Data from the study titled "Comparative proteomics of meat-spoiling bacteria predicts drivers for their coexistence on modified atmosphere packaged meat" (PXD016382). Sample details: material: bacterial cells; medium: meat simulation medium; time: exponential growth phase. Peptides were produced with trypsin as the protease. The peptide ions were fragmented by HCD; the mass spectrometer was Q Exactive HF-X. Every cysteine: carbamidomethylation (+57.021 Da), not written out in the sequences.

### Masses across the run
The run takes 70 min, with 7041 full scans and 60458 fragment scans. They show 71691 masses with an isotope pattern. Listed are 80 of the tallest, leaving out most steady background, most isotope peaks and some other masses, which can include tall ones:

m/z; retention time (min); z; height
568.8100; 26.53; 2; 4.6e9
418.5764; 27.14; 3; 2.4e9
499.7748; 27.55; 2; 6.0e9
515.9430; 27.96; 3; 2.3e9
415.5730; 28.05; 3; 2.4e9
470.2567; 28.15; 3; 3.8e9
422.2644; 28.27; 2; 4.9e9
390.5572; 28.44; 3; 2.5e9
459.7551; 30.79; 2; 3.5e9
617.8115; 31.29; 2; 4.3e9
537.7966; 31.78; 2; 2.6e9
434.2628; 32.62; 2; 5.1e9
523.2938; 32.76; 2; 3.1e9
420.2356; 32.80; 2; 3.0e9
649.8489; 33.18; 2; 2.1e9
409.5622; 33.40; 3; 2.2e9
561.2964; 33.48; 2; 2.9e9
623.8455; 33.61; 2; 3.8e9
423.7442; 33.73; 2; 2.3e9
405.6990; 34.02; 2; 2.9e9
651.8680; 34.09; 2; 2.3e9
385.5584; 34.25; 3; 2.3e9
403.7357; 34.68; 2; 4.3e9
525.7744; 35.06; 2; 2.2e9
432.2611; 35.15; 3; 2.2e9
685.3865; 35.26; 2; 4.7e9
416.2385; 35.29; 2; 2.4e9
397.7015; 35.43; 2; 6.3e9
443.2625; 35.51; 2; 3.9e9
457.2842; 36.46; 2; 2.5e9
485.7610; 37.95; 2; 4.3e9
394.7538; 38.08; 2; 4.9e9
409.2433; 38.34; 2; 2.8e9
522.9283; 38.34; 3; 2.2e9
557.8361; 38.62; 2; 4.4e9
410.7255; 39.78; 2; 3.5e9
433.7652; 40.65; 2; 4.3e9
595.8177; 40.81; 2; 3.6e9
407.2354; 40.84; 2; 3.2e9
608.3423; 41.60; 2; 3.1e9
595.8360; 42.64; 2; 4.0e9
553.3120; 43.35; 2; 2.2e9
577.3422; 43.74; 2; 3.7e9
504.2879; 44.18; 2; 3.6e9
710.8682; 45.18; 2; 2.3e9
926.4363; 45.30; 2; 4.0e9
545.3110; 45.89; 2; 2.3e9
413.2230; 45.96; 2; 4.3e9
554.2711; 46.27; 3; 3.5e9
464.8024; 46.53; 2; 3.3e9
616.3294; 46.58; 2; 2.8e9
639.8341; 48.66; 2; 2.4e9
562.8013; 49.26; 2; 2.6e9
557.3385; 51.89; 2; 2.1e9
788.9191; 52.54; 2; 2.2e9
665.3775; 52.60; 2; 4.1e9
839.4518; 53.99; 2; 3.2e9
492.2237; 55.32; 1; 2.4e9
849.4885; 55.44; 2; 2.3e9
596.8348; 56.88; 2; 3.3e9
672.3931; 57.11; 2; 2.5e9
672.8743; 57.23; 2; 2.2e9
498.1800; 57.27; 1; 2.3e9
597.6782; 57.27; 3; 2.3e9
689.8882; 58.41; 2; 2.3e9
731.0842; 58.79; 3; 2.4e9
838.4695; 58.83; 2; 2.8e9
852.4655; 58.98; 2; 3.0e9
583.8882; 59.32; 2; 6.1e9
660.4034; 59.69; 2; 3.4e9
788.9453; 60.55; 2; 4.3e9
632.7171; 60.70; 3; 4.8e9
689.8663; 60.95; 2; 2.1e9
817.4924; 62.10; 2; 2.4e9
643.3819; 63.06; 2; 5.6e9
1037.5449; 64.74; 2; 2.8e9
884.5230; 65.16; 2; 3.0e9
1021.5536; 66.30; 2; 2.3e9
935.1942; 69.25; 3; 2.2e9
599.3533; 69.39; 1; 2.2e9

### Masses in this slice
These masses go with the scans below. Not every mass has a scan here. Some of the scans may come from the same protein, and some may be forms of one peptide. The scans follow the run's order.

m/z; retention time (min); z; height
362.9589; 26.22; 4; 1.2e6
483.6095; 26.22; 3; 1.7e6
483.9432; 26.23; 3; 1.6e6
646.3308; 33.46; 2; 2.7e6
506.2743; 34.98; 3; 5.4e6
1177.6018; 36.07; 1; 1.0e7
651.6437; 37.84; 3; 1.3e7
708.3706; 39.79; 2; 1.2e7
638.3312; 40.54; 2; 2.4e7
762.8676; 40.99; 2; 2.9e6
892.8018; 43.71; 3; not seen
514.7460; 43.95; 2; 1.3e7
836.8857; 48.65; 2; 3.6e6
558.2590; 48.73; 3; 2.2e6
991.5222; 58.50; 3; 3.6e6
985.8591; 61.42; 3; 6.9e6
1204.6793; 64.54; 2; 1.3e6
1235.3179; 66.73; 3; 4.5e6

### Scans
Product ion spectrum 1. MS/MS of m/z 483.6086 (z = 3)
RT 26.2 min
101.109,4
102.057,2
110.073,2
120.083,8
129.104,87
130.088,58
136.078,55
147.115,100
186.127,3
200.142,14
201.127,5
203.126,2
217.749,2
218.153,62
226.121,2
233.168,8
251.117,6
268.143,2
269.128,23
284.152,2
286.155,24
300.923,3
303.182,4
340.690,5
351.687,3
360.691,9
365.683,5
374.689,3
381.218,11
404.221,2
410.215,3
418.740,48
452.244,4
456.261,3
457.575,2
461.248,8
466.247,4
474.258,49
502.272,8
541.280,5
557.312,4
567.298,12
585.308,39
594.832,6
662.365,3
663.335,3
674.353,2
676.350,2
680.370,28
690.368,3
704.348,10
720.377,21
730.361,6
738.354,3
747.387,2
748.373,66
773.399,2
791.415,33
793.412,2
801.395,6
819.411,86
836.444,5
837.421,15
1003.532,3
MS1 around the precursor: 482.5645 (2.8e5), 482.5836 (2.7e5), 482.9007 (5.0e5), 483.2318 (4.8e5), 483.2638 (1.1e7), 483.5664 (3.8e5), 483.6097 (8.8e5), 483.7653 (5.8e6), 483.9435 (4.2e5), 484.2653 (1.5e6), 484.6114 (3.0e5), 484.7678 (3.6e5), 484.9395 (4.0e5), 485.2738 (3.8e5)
Candidate sequences:
  FIGKPAKQEMTAK - 90%
Source protein: Potassium-transporting ATPase potassium-binding subunit (kdpA, A0A2X0S3T1)
Peaks accounted for: imm. K (101.109), imm. E (102.057), imm. F (120.083), y1-H2O (129.104), y1-NH3 (130.088), y1 (147.115), y2-H2O (200.142), y2-NH3 (201.127), y2 (218.153), a2 (233.168), y9++ (502.272), y10-H2O++ (557.312), y11++ (594.832), y9 (1003.532)

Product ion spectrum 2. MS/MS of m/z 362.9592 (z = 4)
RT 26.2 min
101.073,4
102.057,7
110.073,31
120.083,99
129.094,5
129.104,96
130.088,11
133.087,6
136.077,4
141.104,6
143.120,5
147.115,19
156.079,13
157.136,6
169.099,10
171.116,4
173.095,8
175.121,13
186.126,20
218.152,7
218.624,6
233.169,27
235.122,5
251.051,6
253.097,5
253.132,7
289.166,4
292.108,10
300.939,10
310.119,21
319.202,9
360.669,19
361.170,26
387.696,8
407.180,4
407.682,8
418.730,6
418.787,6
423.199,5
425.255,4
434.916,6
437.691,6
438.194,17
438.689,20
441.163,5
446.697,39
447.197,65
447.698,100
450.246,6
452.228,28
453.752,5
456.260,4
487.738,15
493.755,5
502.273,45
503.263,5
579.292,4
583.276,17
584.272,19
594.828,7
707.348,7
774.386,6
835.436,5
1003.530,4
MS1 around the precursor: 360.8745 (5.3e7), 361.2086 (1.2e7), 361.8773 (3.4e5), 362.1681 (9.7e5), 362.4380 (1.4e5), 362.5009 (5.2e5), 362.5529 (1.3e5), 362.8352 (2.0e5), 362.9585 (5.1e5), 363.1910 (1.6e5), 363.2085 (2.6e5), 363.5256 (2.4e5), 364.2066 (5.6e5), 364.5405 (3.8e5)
Same neutral mass as scan 1, at another charge and at about the same time. Shared peaks include scan 1's y1, y2, y9, y9++ and y11++.
Candidate sequences:
  FIGKPAKQEMTAK - 99%
Source protein: Potassium-transporting ATPase potassium-binding subunit (kdpA, A0A2X0S3T1)
Peaks accounted for: imm. Q (101.073), imm. E (102.057), imm. F (120.083), y1-H2O (129.104), y1-NH3 (130.088), y1 (147.115), y2 (218.152), a2 (233.169), y3 (319.202), int. PAKQ (425.255), y4 (450.246), y8++ (453.752), y9-NH3++ (493.755), y9++ (502.273), y5 (579.292), y11++ (594.828), y6 (707.348), y7 (835.436), y9 (1003.530)

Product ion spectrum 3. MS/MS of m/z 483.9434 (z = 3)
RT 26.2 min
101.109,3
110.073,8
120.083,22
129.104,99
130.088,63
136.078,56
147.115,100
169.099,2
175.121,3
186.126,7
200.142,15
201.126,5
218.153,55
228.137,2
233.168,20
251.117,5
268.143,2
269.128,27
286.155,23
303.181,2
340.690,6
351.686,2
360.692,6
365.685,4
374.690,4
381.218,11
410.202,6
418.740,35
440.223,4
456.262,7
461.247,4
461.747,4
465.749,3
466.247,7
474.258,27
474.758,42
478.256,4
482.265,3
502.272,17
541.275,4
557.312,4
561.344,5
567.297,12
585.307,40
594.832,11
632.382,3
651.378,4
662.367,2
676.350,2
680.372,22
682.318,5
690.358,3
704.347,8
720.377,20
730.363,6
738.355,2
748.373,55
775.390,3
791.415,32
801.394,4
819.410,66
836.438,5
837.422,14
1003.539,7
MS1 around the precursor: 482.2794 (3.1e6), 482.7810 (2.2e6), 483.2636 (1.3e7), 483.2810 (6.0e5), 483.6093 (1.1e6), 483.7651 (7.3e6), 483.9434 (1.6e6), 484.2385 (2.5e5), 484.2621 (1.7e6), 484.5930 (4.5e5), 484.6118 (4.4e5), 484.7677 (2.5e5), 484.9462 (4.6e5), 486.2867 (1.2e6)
Candidate sequences:
  FIGKPAKQEMTAK selected as M+1 - 70%
  something unlisted - 30%
Source protein: Potassium-transporting ATPase potassium-binding subunit (kdpA, A0A2X0S3T1), if the peptide is right
Peaks accounted for: imm. K (101.109), imm. F (120.083), y1-H2O (129.104), y1-NH3 (130.088), y1 (147.115), y2-H2O (200.142), y2-NH3 (201.126), y2 (218.153), a2 (233.168), y9++ (502.272), y10-H2O++ (557.312), y11++ (594.832), y12++ (651.378), y9 (1003.539)

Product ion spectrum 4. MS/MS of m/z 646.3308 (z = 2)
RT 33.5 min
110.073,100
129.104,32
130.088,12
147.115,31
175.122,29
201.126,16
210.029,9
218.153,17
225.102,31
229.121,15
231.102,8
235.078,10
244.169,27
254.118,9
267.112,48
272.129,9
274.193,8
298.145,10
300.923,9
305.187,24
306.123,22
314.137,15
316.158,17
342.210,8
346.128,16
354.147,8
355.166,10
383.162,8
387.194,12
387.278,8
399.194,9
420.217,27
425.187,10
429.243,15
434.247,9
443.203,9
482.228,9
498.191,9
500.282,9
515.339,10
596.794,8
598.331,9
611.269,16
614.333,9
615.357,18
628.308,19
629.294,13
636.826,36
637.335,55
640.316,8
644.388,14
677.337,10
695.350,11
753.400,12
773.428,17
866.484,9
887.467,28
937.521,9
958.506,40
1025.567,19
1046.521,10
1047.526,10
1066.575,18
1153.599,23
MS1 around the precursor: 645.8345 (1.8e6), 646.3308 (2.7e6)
Candidate sequences:
  VSM[Oxidation]ANEEQLVR - 90%
Source protein: Serine/threonine-protein kinase PrkC (CNY62_11790, A0A1D2LDL6)
Peaks accounted for: y1 (175.122), y2 (274.193), y3 (387.278), y4 (515.339), y10++ (596.794), p-CH4SO++ (614.333), y5 (644.388), y6 (773.428), y7 (887.467), y8 (958.506)
Probable second peptide in the scan: HSEAILTNSYR, 2+, precursor 645.84. Ions: b2 (225.102), b3 (354.147), b4 (425.187), y5 (640.316), y6 (753.400), y7 (866.484), y8 (937.521), y9 (1066.575), y10 (1153.599)

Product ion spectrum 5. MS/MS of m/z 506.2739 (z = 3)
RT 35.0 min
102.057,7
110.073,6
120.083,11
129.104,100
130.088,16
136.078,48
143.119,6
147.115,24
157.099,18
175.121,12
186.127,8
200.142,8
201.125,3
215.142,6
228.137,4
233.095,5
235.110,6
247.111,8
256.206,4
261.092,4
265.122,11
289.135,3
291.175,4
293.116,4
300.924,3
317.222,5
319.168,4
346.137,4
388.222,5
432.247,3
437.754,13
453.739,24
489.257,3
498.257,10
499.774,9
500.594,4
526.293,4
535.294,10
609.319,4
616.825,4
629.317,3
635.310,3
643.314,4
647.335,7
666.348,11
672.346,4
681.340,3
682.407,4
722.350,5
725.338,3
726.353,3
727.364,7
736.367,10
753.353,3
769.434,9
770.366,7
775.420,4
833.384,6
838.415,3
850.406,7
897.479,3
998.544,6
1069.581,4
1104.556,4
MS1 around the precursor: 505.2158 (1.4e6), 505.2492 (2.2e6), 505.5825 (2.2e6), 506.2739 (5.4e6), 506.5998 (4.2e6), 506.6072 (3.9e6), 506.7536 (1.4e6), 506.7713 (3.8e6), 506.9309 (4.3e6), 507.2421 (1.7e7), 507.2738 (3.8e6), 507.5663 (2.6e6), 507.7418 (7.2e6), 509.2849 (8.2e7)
Candidate sequences:
  GKNIDDVKEELEK - 99%
Source protein: Serine/threonine-protein kinase PrkC (CNY62_11790, A0A1D2LDL6)
Peaks accounted for: imm. E (102.057), y1-H2O (129.104), y1-NH3 (130.088), y1 (147.115), b2 (186.127), y6++ (388.222), y7++ (437.754), p-NH3+++ (500.594), y10++ (609.319), y5-H2O (629.317), b6 (643.314), y5 (647.335), y11++ (666.348), y9 (1104.556)

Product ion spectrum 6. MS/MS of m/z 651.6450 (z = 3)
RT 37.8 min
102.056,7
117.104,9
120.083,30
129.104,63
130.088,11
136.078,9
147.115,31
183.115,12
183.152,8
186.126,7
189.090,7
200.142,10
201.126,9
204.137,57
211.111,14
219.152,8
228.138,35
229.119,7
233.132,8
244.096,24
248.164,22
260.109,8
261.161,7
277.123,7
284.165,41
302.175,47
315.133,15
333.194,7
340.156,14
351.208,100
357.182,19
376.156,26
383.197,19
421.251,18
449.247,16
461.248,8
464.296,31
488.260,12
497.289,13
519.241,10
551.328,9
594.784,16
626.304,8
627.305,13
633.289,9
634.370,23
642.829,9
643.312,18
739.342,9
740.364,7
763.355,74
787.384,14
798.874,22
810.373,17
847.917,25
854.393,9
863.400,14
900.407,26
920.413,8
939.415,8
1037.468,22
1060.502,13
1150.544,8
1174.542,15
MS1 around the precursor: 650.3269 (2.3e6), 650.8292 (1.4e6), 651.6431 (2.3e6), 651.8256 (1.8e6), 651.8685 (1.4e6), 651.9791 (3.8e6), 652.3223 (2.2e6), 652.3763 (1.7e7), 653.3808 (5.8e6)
Candidate sequences:
  INEAPYDIHSADYSETK - 99%
Source protein: Serine/threonine-protein kinase PrkC (CNY62_11790, A0A1D2LDL6)
Peaks accounted for: imm. E (102.056), y1-H2O (129.104), y1-NH3 (130.088), imm. Y (136.078), y1 (147.115), a2 (200.142), b2-NH3 (211.111), b2 (228.138), y2 (248.164), int. NEA (315.133), b3-NH3 (340.156), b3 (357.182), int. PYD (376.156), y9++ (519.241), int. PYDIH (626.304), y5 (627.305), y11++ (633.289), y13++ (763.355), y14++ (798.874), y15-H2O++ (854.393), y15++ (863.400), y8 (900.407), y16++ (920.413), y9 (1037.468), y10 (1150.544)

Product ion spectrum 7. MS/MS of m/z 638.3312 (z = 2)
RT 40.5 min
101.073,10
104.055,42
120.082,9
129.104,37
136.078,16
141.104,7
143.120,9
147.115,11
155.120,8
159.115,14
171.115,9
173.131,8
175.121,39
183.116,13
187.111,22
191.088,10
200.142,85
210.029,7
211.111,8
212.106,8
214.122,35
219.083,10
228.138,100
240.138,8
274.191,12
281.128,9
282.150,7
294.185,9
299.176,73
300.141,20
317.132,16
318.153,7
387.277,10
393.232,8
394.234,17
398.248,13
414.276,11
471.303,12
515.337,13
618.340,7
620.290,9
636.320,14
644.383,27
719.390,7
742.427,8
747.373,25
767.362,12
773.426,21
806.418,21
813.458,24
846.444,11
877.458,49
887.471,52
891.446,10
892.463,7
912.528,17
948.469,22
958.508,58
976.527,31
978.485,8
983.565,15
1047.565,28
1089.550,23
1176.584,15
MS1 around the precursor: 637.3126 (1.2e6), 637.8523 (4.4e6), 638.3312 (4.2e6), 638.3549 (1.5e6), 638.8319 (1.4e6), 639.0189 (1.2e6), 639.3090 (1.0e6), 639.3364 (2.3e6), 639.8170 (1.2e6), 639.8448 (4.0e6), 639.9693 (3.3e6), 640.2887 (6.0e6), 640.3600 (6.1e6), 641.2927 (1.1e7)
Against scan 4, this peptide measures about 16.00 Da lighter. The peaks in common include that scan's y1, y2, y3, y4, y5, y6, y7 and y8.
Candidate sequences:
  VSMANEEQLVR - 99%
Source protein: Serine/threonine-protein kinase PrkC (CNY62_11790, A0A1D2LDL6)
Peaks accounted for: imm. Q (101.073), imm. M (104.055), a2 (159.115), y1 (175.121), b2 (187.111), y2 (274.191), b3-H2O (300.141), int. MAN (317.132), b3 (318.153), y3 (387.277), y4 (515.337), y5 (644.383), y6 (773.426), y7 (887.471), y8 (958.508), y9 (1089.550), y10 (1176.584)

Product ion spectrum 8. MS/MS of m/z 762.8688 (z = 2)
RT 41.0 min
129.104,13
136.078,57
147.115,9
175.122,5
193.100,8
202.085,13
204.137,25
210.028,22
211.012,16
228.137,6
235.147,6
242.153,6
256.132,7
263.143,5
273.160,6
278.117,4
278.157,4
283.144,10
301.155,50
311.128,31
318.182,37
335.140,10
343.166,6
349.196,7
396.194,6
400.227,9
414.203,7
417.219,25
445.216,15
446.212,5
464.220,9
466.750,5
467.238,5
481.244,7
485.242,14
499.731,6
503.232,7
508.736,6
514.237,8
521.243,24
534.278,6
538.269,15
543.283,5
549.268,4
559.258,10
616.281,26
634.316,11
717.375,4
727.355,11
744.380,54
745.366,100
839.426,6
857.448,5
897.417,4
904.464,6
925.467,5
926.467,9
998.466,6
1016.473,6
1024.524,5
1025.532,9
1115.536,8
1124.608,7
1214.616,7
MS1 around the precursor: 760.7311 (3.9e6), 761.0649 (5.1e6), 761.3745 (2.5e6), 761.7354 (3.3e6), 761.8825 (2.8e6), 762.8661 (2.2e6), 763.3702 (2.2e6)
Candidate sequences:
  DGEKIEQDTVVYE - 90%
Source protein: Serine/threonine-protein kinase PrkC (CNY62_11790, A0A1D2LDL6)
Peaks accounted for: imm. Y (136.078), y2 (311.128), b9-H2O++ (499.731), b9++ (508.736), b5 (543.283), b10-H2O++ (549.268), b8-H2O (897.417), b9-H2O (998.466), b9 (1016.473), b10 (1115.536), b11 (1214.616)

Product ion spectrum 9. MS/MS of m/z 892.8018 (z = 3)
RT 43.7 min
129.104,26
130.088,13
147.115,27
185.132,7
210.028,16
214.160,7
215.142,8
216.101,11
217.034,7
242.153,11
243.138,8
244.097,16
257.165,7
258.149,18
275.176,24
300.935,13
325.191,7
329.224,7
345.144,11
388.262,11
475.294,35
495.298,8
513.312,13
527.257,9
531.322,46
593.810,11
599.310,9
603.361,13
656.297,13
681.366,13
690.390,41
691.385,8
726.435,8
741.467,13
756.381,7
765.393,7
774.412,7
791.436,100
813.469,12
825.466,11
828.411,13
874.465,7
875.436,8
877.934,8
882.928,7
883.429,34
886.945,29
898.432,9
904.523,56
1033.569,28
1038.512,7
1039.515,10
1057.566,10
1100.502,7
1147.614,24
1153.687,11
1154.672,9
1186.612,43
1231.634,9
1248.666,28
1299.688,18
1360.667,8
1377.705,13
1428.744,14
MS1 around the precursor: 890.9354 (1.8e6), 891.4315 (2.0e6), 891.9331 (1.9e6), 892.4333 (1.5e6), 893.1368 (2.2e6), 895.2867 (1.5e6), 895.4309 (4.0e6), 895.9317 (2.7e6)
Candidate sequences:
  KVTTTPINSDEIETNEITSQSIQK - 99%
Source protein: Serine/threonine-protein kinase PrkC (CNY62_11790, A0A1D2LDL6)
Peaks accounted for: y1-H2O (129.104), y1-NH3 (130.088), y1 (147.115), int. IQ-CO (214.160), int. IT (215.142), int. TN (216.101), int. IQ (242.153), int. EI (243.138), int. NE (244.097), y2-H2O (257.165), y2-NH3 (258.149), y2 (275.176), int. PIN (325.191), b3 (329.224), int. ETN (345.144), y3 (388.262), y4 (475.294), b5-H2O (513.312), int. PINSD (527.257), b5 (531.322), b11++ (593.810), y5 (603.361), int. PINSDE (656.297), y6 (690.390), b7 (741.467), b14++ (765.393), y7-NH3 (774.412), y7 (791.436), b16-H2O++ (877.934), b16++ (886.945), y8 (904.523), y9 (1033.569), b10 (1057.566), y10 (1147.614), b11 (1186.612), y11-NH3 (1231.634), y11 (1248.666), b12 (1299.688), y12 (1377.705), b13 (1428.744)

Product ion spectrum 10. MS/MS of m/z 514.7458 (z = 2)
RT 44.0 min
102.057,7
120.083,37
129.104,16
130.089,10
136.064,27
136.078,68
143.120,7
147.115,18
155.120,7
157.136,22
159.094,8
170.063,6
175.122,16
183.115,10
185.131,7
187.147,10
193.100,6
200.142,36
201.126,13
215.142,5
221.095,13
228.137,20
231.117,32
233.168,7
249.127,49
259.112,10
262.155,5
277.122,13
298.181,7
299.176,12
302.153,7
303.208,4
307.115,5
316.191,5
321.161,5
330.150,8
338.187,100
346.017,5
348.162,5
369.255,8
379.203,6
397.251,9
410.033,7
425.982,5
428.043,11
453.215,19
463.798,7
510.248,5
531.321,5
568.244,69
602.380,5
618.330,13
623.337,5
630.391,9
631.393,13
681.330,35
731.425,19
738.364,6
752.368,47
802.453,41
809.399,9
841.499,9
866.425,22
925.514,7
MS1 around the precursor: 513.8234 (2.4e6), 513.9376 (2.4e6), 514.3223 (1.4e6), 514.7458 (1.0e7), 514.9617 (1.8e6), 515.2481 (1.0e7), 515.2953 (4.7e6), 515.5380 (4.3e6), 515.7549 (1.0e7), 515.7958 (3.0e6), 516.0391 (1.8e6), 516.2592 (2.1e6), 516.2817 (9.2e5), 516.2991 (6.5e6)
Candidate sequences:
  EFAIDDYR - 99%
Source protein: Serine/threonine-protein kinase PrkC (CNY62_11790, A0A1D2LDL6)
Peaks accounted for: a1 (102.057), imm. F (120.083), imm. Y (136.078), int. AI-CO (157.136), y1 (175.122), int. AI (185.131), a2 (249.127), b2-H2O (259.112), b2 (277.122), y2-NH3 (321.161), b3-H2O (330.150), y2 (338.187), b3 (348.162), y3 (453.215), y4 (568.244), y5 (681.330), y6 (752.368)

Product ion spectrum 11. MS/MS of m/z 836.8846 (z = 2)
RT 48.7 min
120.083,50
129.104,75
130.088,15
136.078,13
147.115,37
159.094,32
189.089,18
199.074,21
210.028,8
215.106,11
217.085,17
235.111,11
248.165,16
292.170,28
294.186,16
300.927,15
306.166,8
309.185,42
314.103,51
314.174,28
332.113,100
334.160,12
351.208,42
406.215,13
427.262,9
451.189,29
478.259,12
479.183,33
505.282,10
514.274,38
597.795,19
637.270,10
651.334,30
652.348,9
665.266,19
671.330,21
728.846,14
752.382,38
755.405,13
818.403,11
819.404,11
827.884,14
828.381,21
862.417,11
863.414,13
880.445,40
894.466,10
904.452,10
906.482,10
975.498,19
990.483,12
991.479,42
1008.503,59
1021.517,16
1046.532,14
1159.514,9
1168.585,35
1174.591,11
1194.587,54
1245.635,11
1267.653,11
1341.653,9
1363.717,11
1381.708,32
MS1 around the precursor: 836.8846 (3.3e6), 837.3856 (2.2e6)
Candidate sequences:
  DTDFWQQTHYGFK - 99%
Source protein: DUF1349 domain-containing protein (CNY62_05035, A0A1D2LBB2)
Peaks accounted for: imm. F (120.083), y1-H2O (129.104), y1-NH3 (130.088), imm. Y (136.078), y1 (147.115), imm. W (159.094), a2 (189.089), b2-H2O (199.074), b2 (217.085), y2 (294.186), int. FW-CO (306.166), b3-H2O (314.103), b3 (332.113), int. FW (334.160), y3 (351.208), a4 (451.189), b4 (479.183), y4 (514.274), y9++ (597.795), a5 (637.270), y5 (651.334), b5 (665.266), y10++ (671.330), y11++ (728.846), y6 (752.382), p-H2O++ (827.884), p-H2O++ 13C (828.381), y7-NH3 (863.414), y7 (880.445), y8-H2O (990.483), y8-NH3 (991.479), y8 (1008.503), y9 (1194.587), y10 (1341.653)

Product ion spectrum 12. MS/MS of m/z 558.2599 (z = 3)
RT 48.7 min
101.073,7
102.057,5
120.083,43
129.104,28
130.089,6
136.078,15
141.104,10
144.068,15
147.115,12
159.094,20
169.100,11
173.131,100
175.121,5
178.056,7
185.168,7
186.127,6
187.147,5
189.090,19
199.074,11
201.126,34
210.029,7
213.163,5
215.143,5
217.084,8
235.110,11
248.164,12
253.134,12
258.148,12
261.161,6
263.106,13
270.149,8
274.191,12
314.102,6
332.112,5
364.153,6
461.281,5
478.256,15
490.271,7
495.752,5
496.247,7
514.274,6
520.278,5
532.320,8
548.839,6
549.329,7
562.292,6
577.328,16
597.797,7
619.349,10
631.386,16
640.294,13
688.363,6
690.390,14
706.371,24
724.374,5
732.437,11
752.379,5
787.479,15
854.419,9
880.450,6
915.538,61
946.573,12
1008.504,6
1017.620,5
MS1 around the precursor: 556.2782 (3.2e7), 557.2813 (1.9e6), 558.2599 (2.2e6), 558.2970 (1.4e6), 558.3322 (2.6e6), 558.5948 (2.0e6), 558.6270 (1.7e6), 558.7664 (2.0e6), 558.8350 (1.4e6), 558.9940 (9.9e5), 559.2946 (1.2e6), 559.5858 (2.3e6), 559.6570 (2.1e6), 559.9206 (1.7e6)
Same neutral mass as scan 11, in a different charge state and at about the same time. The peaks in common include scan 11's b2, b3, y1, y4, y6, y7, y8 and y9++.
Candidate sequences:
  DTDFWQQTHYGFK - 99%
Source protein: DUF1349 domain-containing protein (CNY62_05035, A0A1D2LBB2)
Peaks accounted for: imm. Q (101.073), imm. F (120.083), y1-H2O (129.104), y1-NH3 (130.089), imm. Y (136.078), y1 (147.115), imm. W (159.094), a2 (189.090), b2-H2O (199.074), b2 (217.084), b3-H2O (314.102), b3 (332.112), int. TDF (364.153), y8-H2O++ (495.752), y8-NH3++ (496.247), y4 (514.274), y9++ (597.797), y6 (752.379), y7 (880.450), y8 (1008.504)

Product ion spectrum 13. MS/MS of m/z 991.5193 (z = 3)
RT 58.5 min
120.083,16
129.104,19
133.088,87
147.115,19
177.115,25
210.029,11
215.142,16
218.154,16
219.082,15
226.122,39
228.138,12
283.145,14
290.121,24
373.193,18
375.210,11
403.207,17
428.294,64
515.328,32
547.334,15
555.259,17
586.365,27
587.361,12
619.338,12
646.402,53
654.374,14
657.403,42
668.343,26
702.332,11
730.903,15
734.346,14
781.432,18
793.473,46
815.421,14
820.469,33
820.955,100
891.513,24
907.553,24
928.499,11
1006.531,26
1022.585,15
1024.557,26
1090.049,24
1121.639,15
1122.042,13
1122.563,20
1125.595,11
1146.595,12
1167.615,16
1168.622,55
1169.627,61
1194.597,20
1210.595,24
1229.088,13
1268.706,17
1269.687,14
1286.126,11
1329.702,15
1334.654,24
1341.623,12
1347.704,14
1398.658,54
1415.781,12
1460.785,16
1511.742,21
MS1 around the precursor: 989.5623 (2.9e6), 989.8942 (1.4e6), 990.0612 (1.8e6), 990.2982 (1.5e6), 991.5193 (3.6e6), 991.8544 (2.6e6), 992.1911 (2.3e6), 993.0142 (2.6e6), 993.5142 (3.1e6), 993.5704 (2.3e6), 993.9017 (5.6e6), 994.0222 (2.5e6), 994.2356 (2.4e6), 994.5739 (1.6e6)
Candidate sequences:
  SKLAFVFPGQGSQIIGMGM[Oxidation]DAYAASPIAK selected as M+1 - 75%
  SKLAFVFPGQGSQIIGM[Oxidation]GMDAYAASPIAK selected as M+1 - 25%
The peaks do not settle the modification site.
Source protein: Malonyl CoA-acyl carrier protein transacylase (fabD, A0A1D2KXC7)
Fragments explained for the first candidate: imm. F (120.083), y1-H2O (129.104), y1 (147.115), y2 (218.154), int. PGQ (283.145), y4 (428.294), y5 (515.328), b5 (547.334), int. PGQGSQ (555.259), y6 (586.365), b6 (646.402), y7 (657.403), b14++ (730.903), b7 (793.473), y8 (820.469), y9 (891.513), y10 (1006.531), y22++ (1090.049), y12-CH4SO (1146.595), y12 (1210.595), b13-H2O (1329.702), y14-CH4SO (1334.654), y13 (1341.623), y14 (1398.658), y15 (1511.742)

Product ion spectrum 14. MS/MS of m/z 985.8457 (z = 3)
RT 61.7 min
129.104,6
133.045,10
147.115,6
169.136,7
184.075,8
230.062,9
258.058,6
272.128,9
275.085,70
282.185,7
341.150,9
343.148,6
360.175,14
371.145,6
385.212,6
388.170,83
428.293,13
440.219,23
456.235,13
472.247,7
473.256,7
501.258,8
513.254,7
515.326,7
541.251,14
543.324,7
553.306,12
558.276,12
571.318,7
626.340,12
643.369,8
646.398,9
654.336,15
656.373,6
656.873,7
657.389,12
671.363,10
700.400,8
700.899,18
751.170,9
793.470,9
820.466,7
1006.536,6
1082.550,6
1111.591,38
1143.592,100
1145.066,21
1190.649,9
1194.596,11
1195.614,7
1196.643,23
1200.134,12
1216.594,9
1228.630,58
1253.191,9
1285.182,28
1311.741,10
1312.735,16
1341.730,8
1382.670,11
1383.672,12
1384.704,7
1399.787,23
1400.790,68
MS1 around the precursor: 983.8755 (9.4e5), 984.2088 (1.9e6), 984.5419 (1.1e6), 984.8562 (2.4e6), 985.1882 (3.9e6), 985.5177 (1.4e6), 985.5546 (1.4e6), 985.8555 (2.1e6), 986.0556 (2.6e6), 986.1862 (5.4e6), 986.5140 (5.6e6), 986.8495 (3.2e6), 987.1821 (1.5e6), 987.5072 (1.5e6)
Candidate sequences:
  SKLAFVFPGQGSQIIGMGMDAYAASPIAK - 90%
Source protein: Malonyl CoA-acyl carrier protein transacylase (fabD, A0A1D2KXC7)
Peaks accounted for: y1-H2O (129.104), y1 (147.115), y4 (428.293), y5 (515.326), b6 (646.398), b7 (793.470), y8 (820.466), y10 (1006.536), y12 (1194.596), y14 (1382.670), y14 13C (1383.672)

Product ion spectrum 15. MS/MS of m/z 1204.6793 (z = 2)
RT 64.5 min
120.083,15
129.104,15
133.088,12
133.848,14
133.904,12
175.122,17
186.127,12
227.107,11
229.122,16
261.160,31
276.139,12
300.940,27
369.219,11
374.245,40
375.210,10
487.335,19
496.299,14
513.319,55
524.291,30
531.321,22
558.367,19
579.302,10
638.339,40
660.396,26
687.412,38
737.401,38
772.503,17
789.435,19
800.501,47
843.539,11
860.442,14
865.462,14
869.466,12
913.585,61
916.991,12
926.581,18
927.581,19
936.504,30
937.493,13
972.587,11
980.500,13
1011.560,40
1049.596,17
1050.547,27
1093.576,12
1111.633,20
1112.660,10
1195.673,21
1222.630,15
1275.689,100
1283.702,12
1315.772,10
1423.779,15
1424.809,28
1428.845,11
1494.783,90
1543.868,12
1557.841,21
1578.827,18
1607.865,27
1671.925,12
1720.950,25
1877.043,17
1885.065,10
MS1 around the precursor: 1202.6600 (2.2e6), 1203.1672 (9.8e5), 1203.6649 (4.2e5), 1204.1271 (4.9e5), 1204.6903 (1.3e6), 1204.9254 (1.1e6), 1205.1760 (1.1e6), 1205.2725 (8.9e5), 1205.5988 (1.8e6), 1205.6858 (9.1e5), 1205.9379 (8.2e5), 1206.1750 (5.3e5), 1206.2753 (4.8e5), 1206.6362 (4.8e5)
Candidate sequences:
  SVTVHNVQDLETLEATLAILGGK - 99%
Source protein: Malonyl CoA-acyl carrier protein transacylase (fabD, A0A1D2KXC7)
Peaks accounted for: y1-H2O (129.104), y2-H2O (186.127), y3 (261.160), b4-H2O (369.219), y4 (374.245), y5 (487.335), b5 (524.291), y6 (558.367), b6 (638.339), b7 (737.401), y8 (772.503), y9 (843.539), b16-H2O++ (860.442), b8 (865.462), b17-H2O++ (916.991), y10 (972.587), b9 (980.500), y19++ (1011.560), b10 (1093.576), y21++ (1111.633), p-H2O++ (1195.673), b11 (1222.630), y13 (1315.772), y14 (1428.845), y15 (1543.868), y16 (1671.925), y18 (1885.065)

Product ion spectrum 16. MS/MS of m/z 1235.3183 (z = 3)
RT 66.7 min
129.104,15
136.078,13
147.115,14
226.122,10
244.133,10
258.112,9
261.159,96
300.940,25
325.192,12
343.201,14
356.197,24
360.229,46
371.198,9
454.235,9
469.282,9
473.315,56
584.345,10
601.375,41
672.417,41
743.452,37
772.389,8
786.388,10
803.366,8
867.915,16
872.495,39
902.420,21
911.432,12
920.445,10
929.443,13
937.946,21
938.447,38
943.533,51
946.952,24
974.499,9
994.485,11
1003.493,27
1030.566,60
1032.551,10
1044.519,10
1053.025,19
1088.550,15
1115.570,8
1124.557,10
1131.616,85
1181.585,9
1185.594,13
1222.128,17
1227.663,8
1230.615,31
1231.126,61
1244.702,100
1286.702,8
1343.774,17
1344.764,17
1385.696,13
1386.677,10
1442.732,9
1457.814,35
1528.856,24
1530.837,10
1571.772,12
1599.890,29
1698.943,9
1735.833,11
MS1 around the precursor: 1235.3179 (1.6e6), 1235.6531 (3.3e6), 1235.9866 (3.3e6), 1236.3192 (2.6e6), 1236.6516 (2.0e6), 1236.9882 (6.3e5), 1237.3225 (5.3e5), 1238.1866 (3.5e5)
Candidate sequences:
  EAGITADYVAGHSLGEYSALVAANVLTSAEAAQLVNK - 99%
Source protein: Malonyl CoA-acyl carrier protein transacylase (fabD, A0A1D2KXC7)
Peaks accounted for: y1-H2O (129.104), imm. Y (136.078), y1 (147.115), y2-NH3 (244.133), b3 (258.112), y2 (261.159), y3-NH3 (343.201), int. VAAN (356.197), y3 (360.229), b4 (371.198), b5-H2O (454.235), y4 (473.315), y5-NH3 (584.345), y5 (601.375), y6 (672.417), y7 (743.452), b16++ (786.388), b8-H2O (803.366), b17++ (867.915), y8 (872.495), b18++ (911.432), b9 (920.445), b19-H2O++ (937.946), b19-H2O++ 13C (938.447), y9 (943.533), b19++ (946.952), b20-H2O++ (994.485), b20++ (1003.493), y10 (1030.566), b21++ (1053.025), b22++ (1088.550), y11 (1131.616), b25++ (1230.615), b25++ 13C (1231.126), y12 (1244.702), y13 (1343.774), b14 (1385.696), y14 (1457.814), y15 (1528.856), y16 (1599.890)

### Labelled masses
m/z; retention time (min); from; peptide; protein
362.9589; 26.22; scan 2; FIGKPAKQEMTAK; kdpA
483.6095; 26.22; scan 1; FIGKPAKQEMTAK; kdpA
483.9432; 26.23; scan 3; FIGKPAKQEMTAK selected as M+1 (uncertain); kdpA, if the peptide is right
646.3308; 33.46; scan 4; VSM[Oxidation]ANEEQLVR; Serine/threonine-protein kinase PrkC (A0A1D2LDL6)
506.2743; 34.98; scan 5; GKNIDDVKEELEK; Serine/threonine-protein kinase PrkC (A0A1D2LDL6)
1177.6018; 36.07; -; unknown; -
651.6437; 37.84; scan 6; INEAPYDIHSADYSETK; Serine/threonine-protein kinase PrkC (A0A1D2LDL6)
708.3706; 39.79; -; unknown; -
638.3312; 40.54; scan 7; VSMANEEQLVR; Serine/threonine-protein kinase PrkC (A0A1D2LDL6)
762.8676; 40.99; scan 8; DGEKIEQDTVVYE; Serine/threonine-protein kinase PrkC (A0A1D2LDL6)
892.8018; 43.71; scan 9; KVTTTPINSDEIETNEITSQSIQK; Serine/threonine-protein kinase PrkC (A0A1D2LDL6)
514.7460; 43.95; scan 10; EFAIDDYR; Serine/threonine-protein kinase PrkC (A0A1D2LDL6)
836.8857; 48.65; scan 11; DTDFWQQTHYGFK; DUF1349 domain-containing protein (A0A1D2LBB2)
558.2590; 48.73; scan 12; DTDFWQQTHYGFK; DUF1349 domain-containing protein (A0A1D2LBB2)
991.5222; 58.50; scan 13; SKLAFVFPGQGSQIIGMGM[Oxidation]DAYAASPIAK selected as M+1 (site uncertain); fabD
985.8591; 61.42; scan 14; SKLAFVFPGQGSQIIGMGMDAYAASPIAK; fabD
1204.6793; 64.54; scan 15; SVTVHNVQDLETLEATLAILGGK; fabD
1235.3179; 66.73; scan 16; EAGITADYVAGHSLGEYSALVAANVLTSAEAAQLVNK; fabD

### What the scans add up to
- Scans 4, 5, 6, 7, 8, 9 and 10: 6 peptides of Serine/threonine-protein kinase PrkC (CNY62_11790, A0A1D2LDL6). These scans cover residues 44-54, 276-292, 432-452, 457-480 and 660-672 of its 672 residues.
- Scans 13, 14, 15 and 16: 3 peptides of Malonyl CoA-acyl carrier protein transacylase (fabD, A0A1D2KXC7). These scans cover residues 2-30, 79-115 and 289-311 of its 311 residues.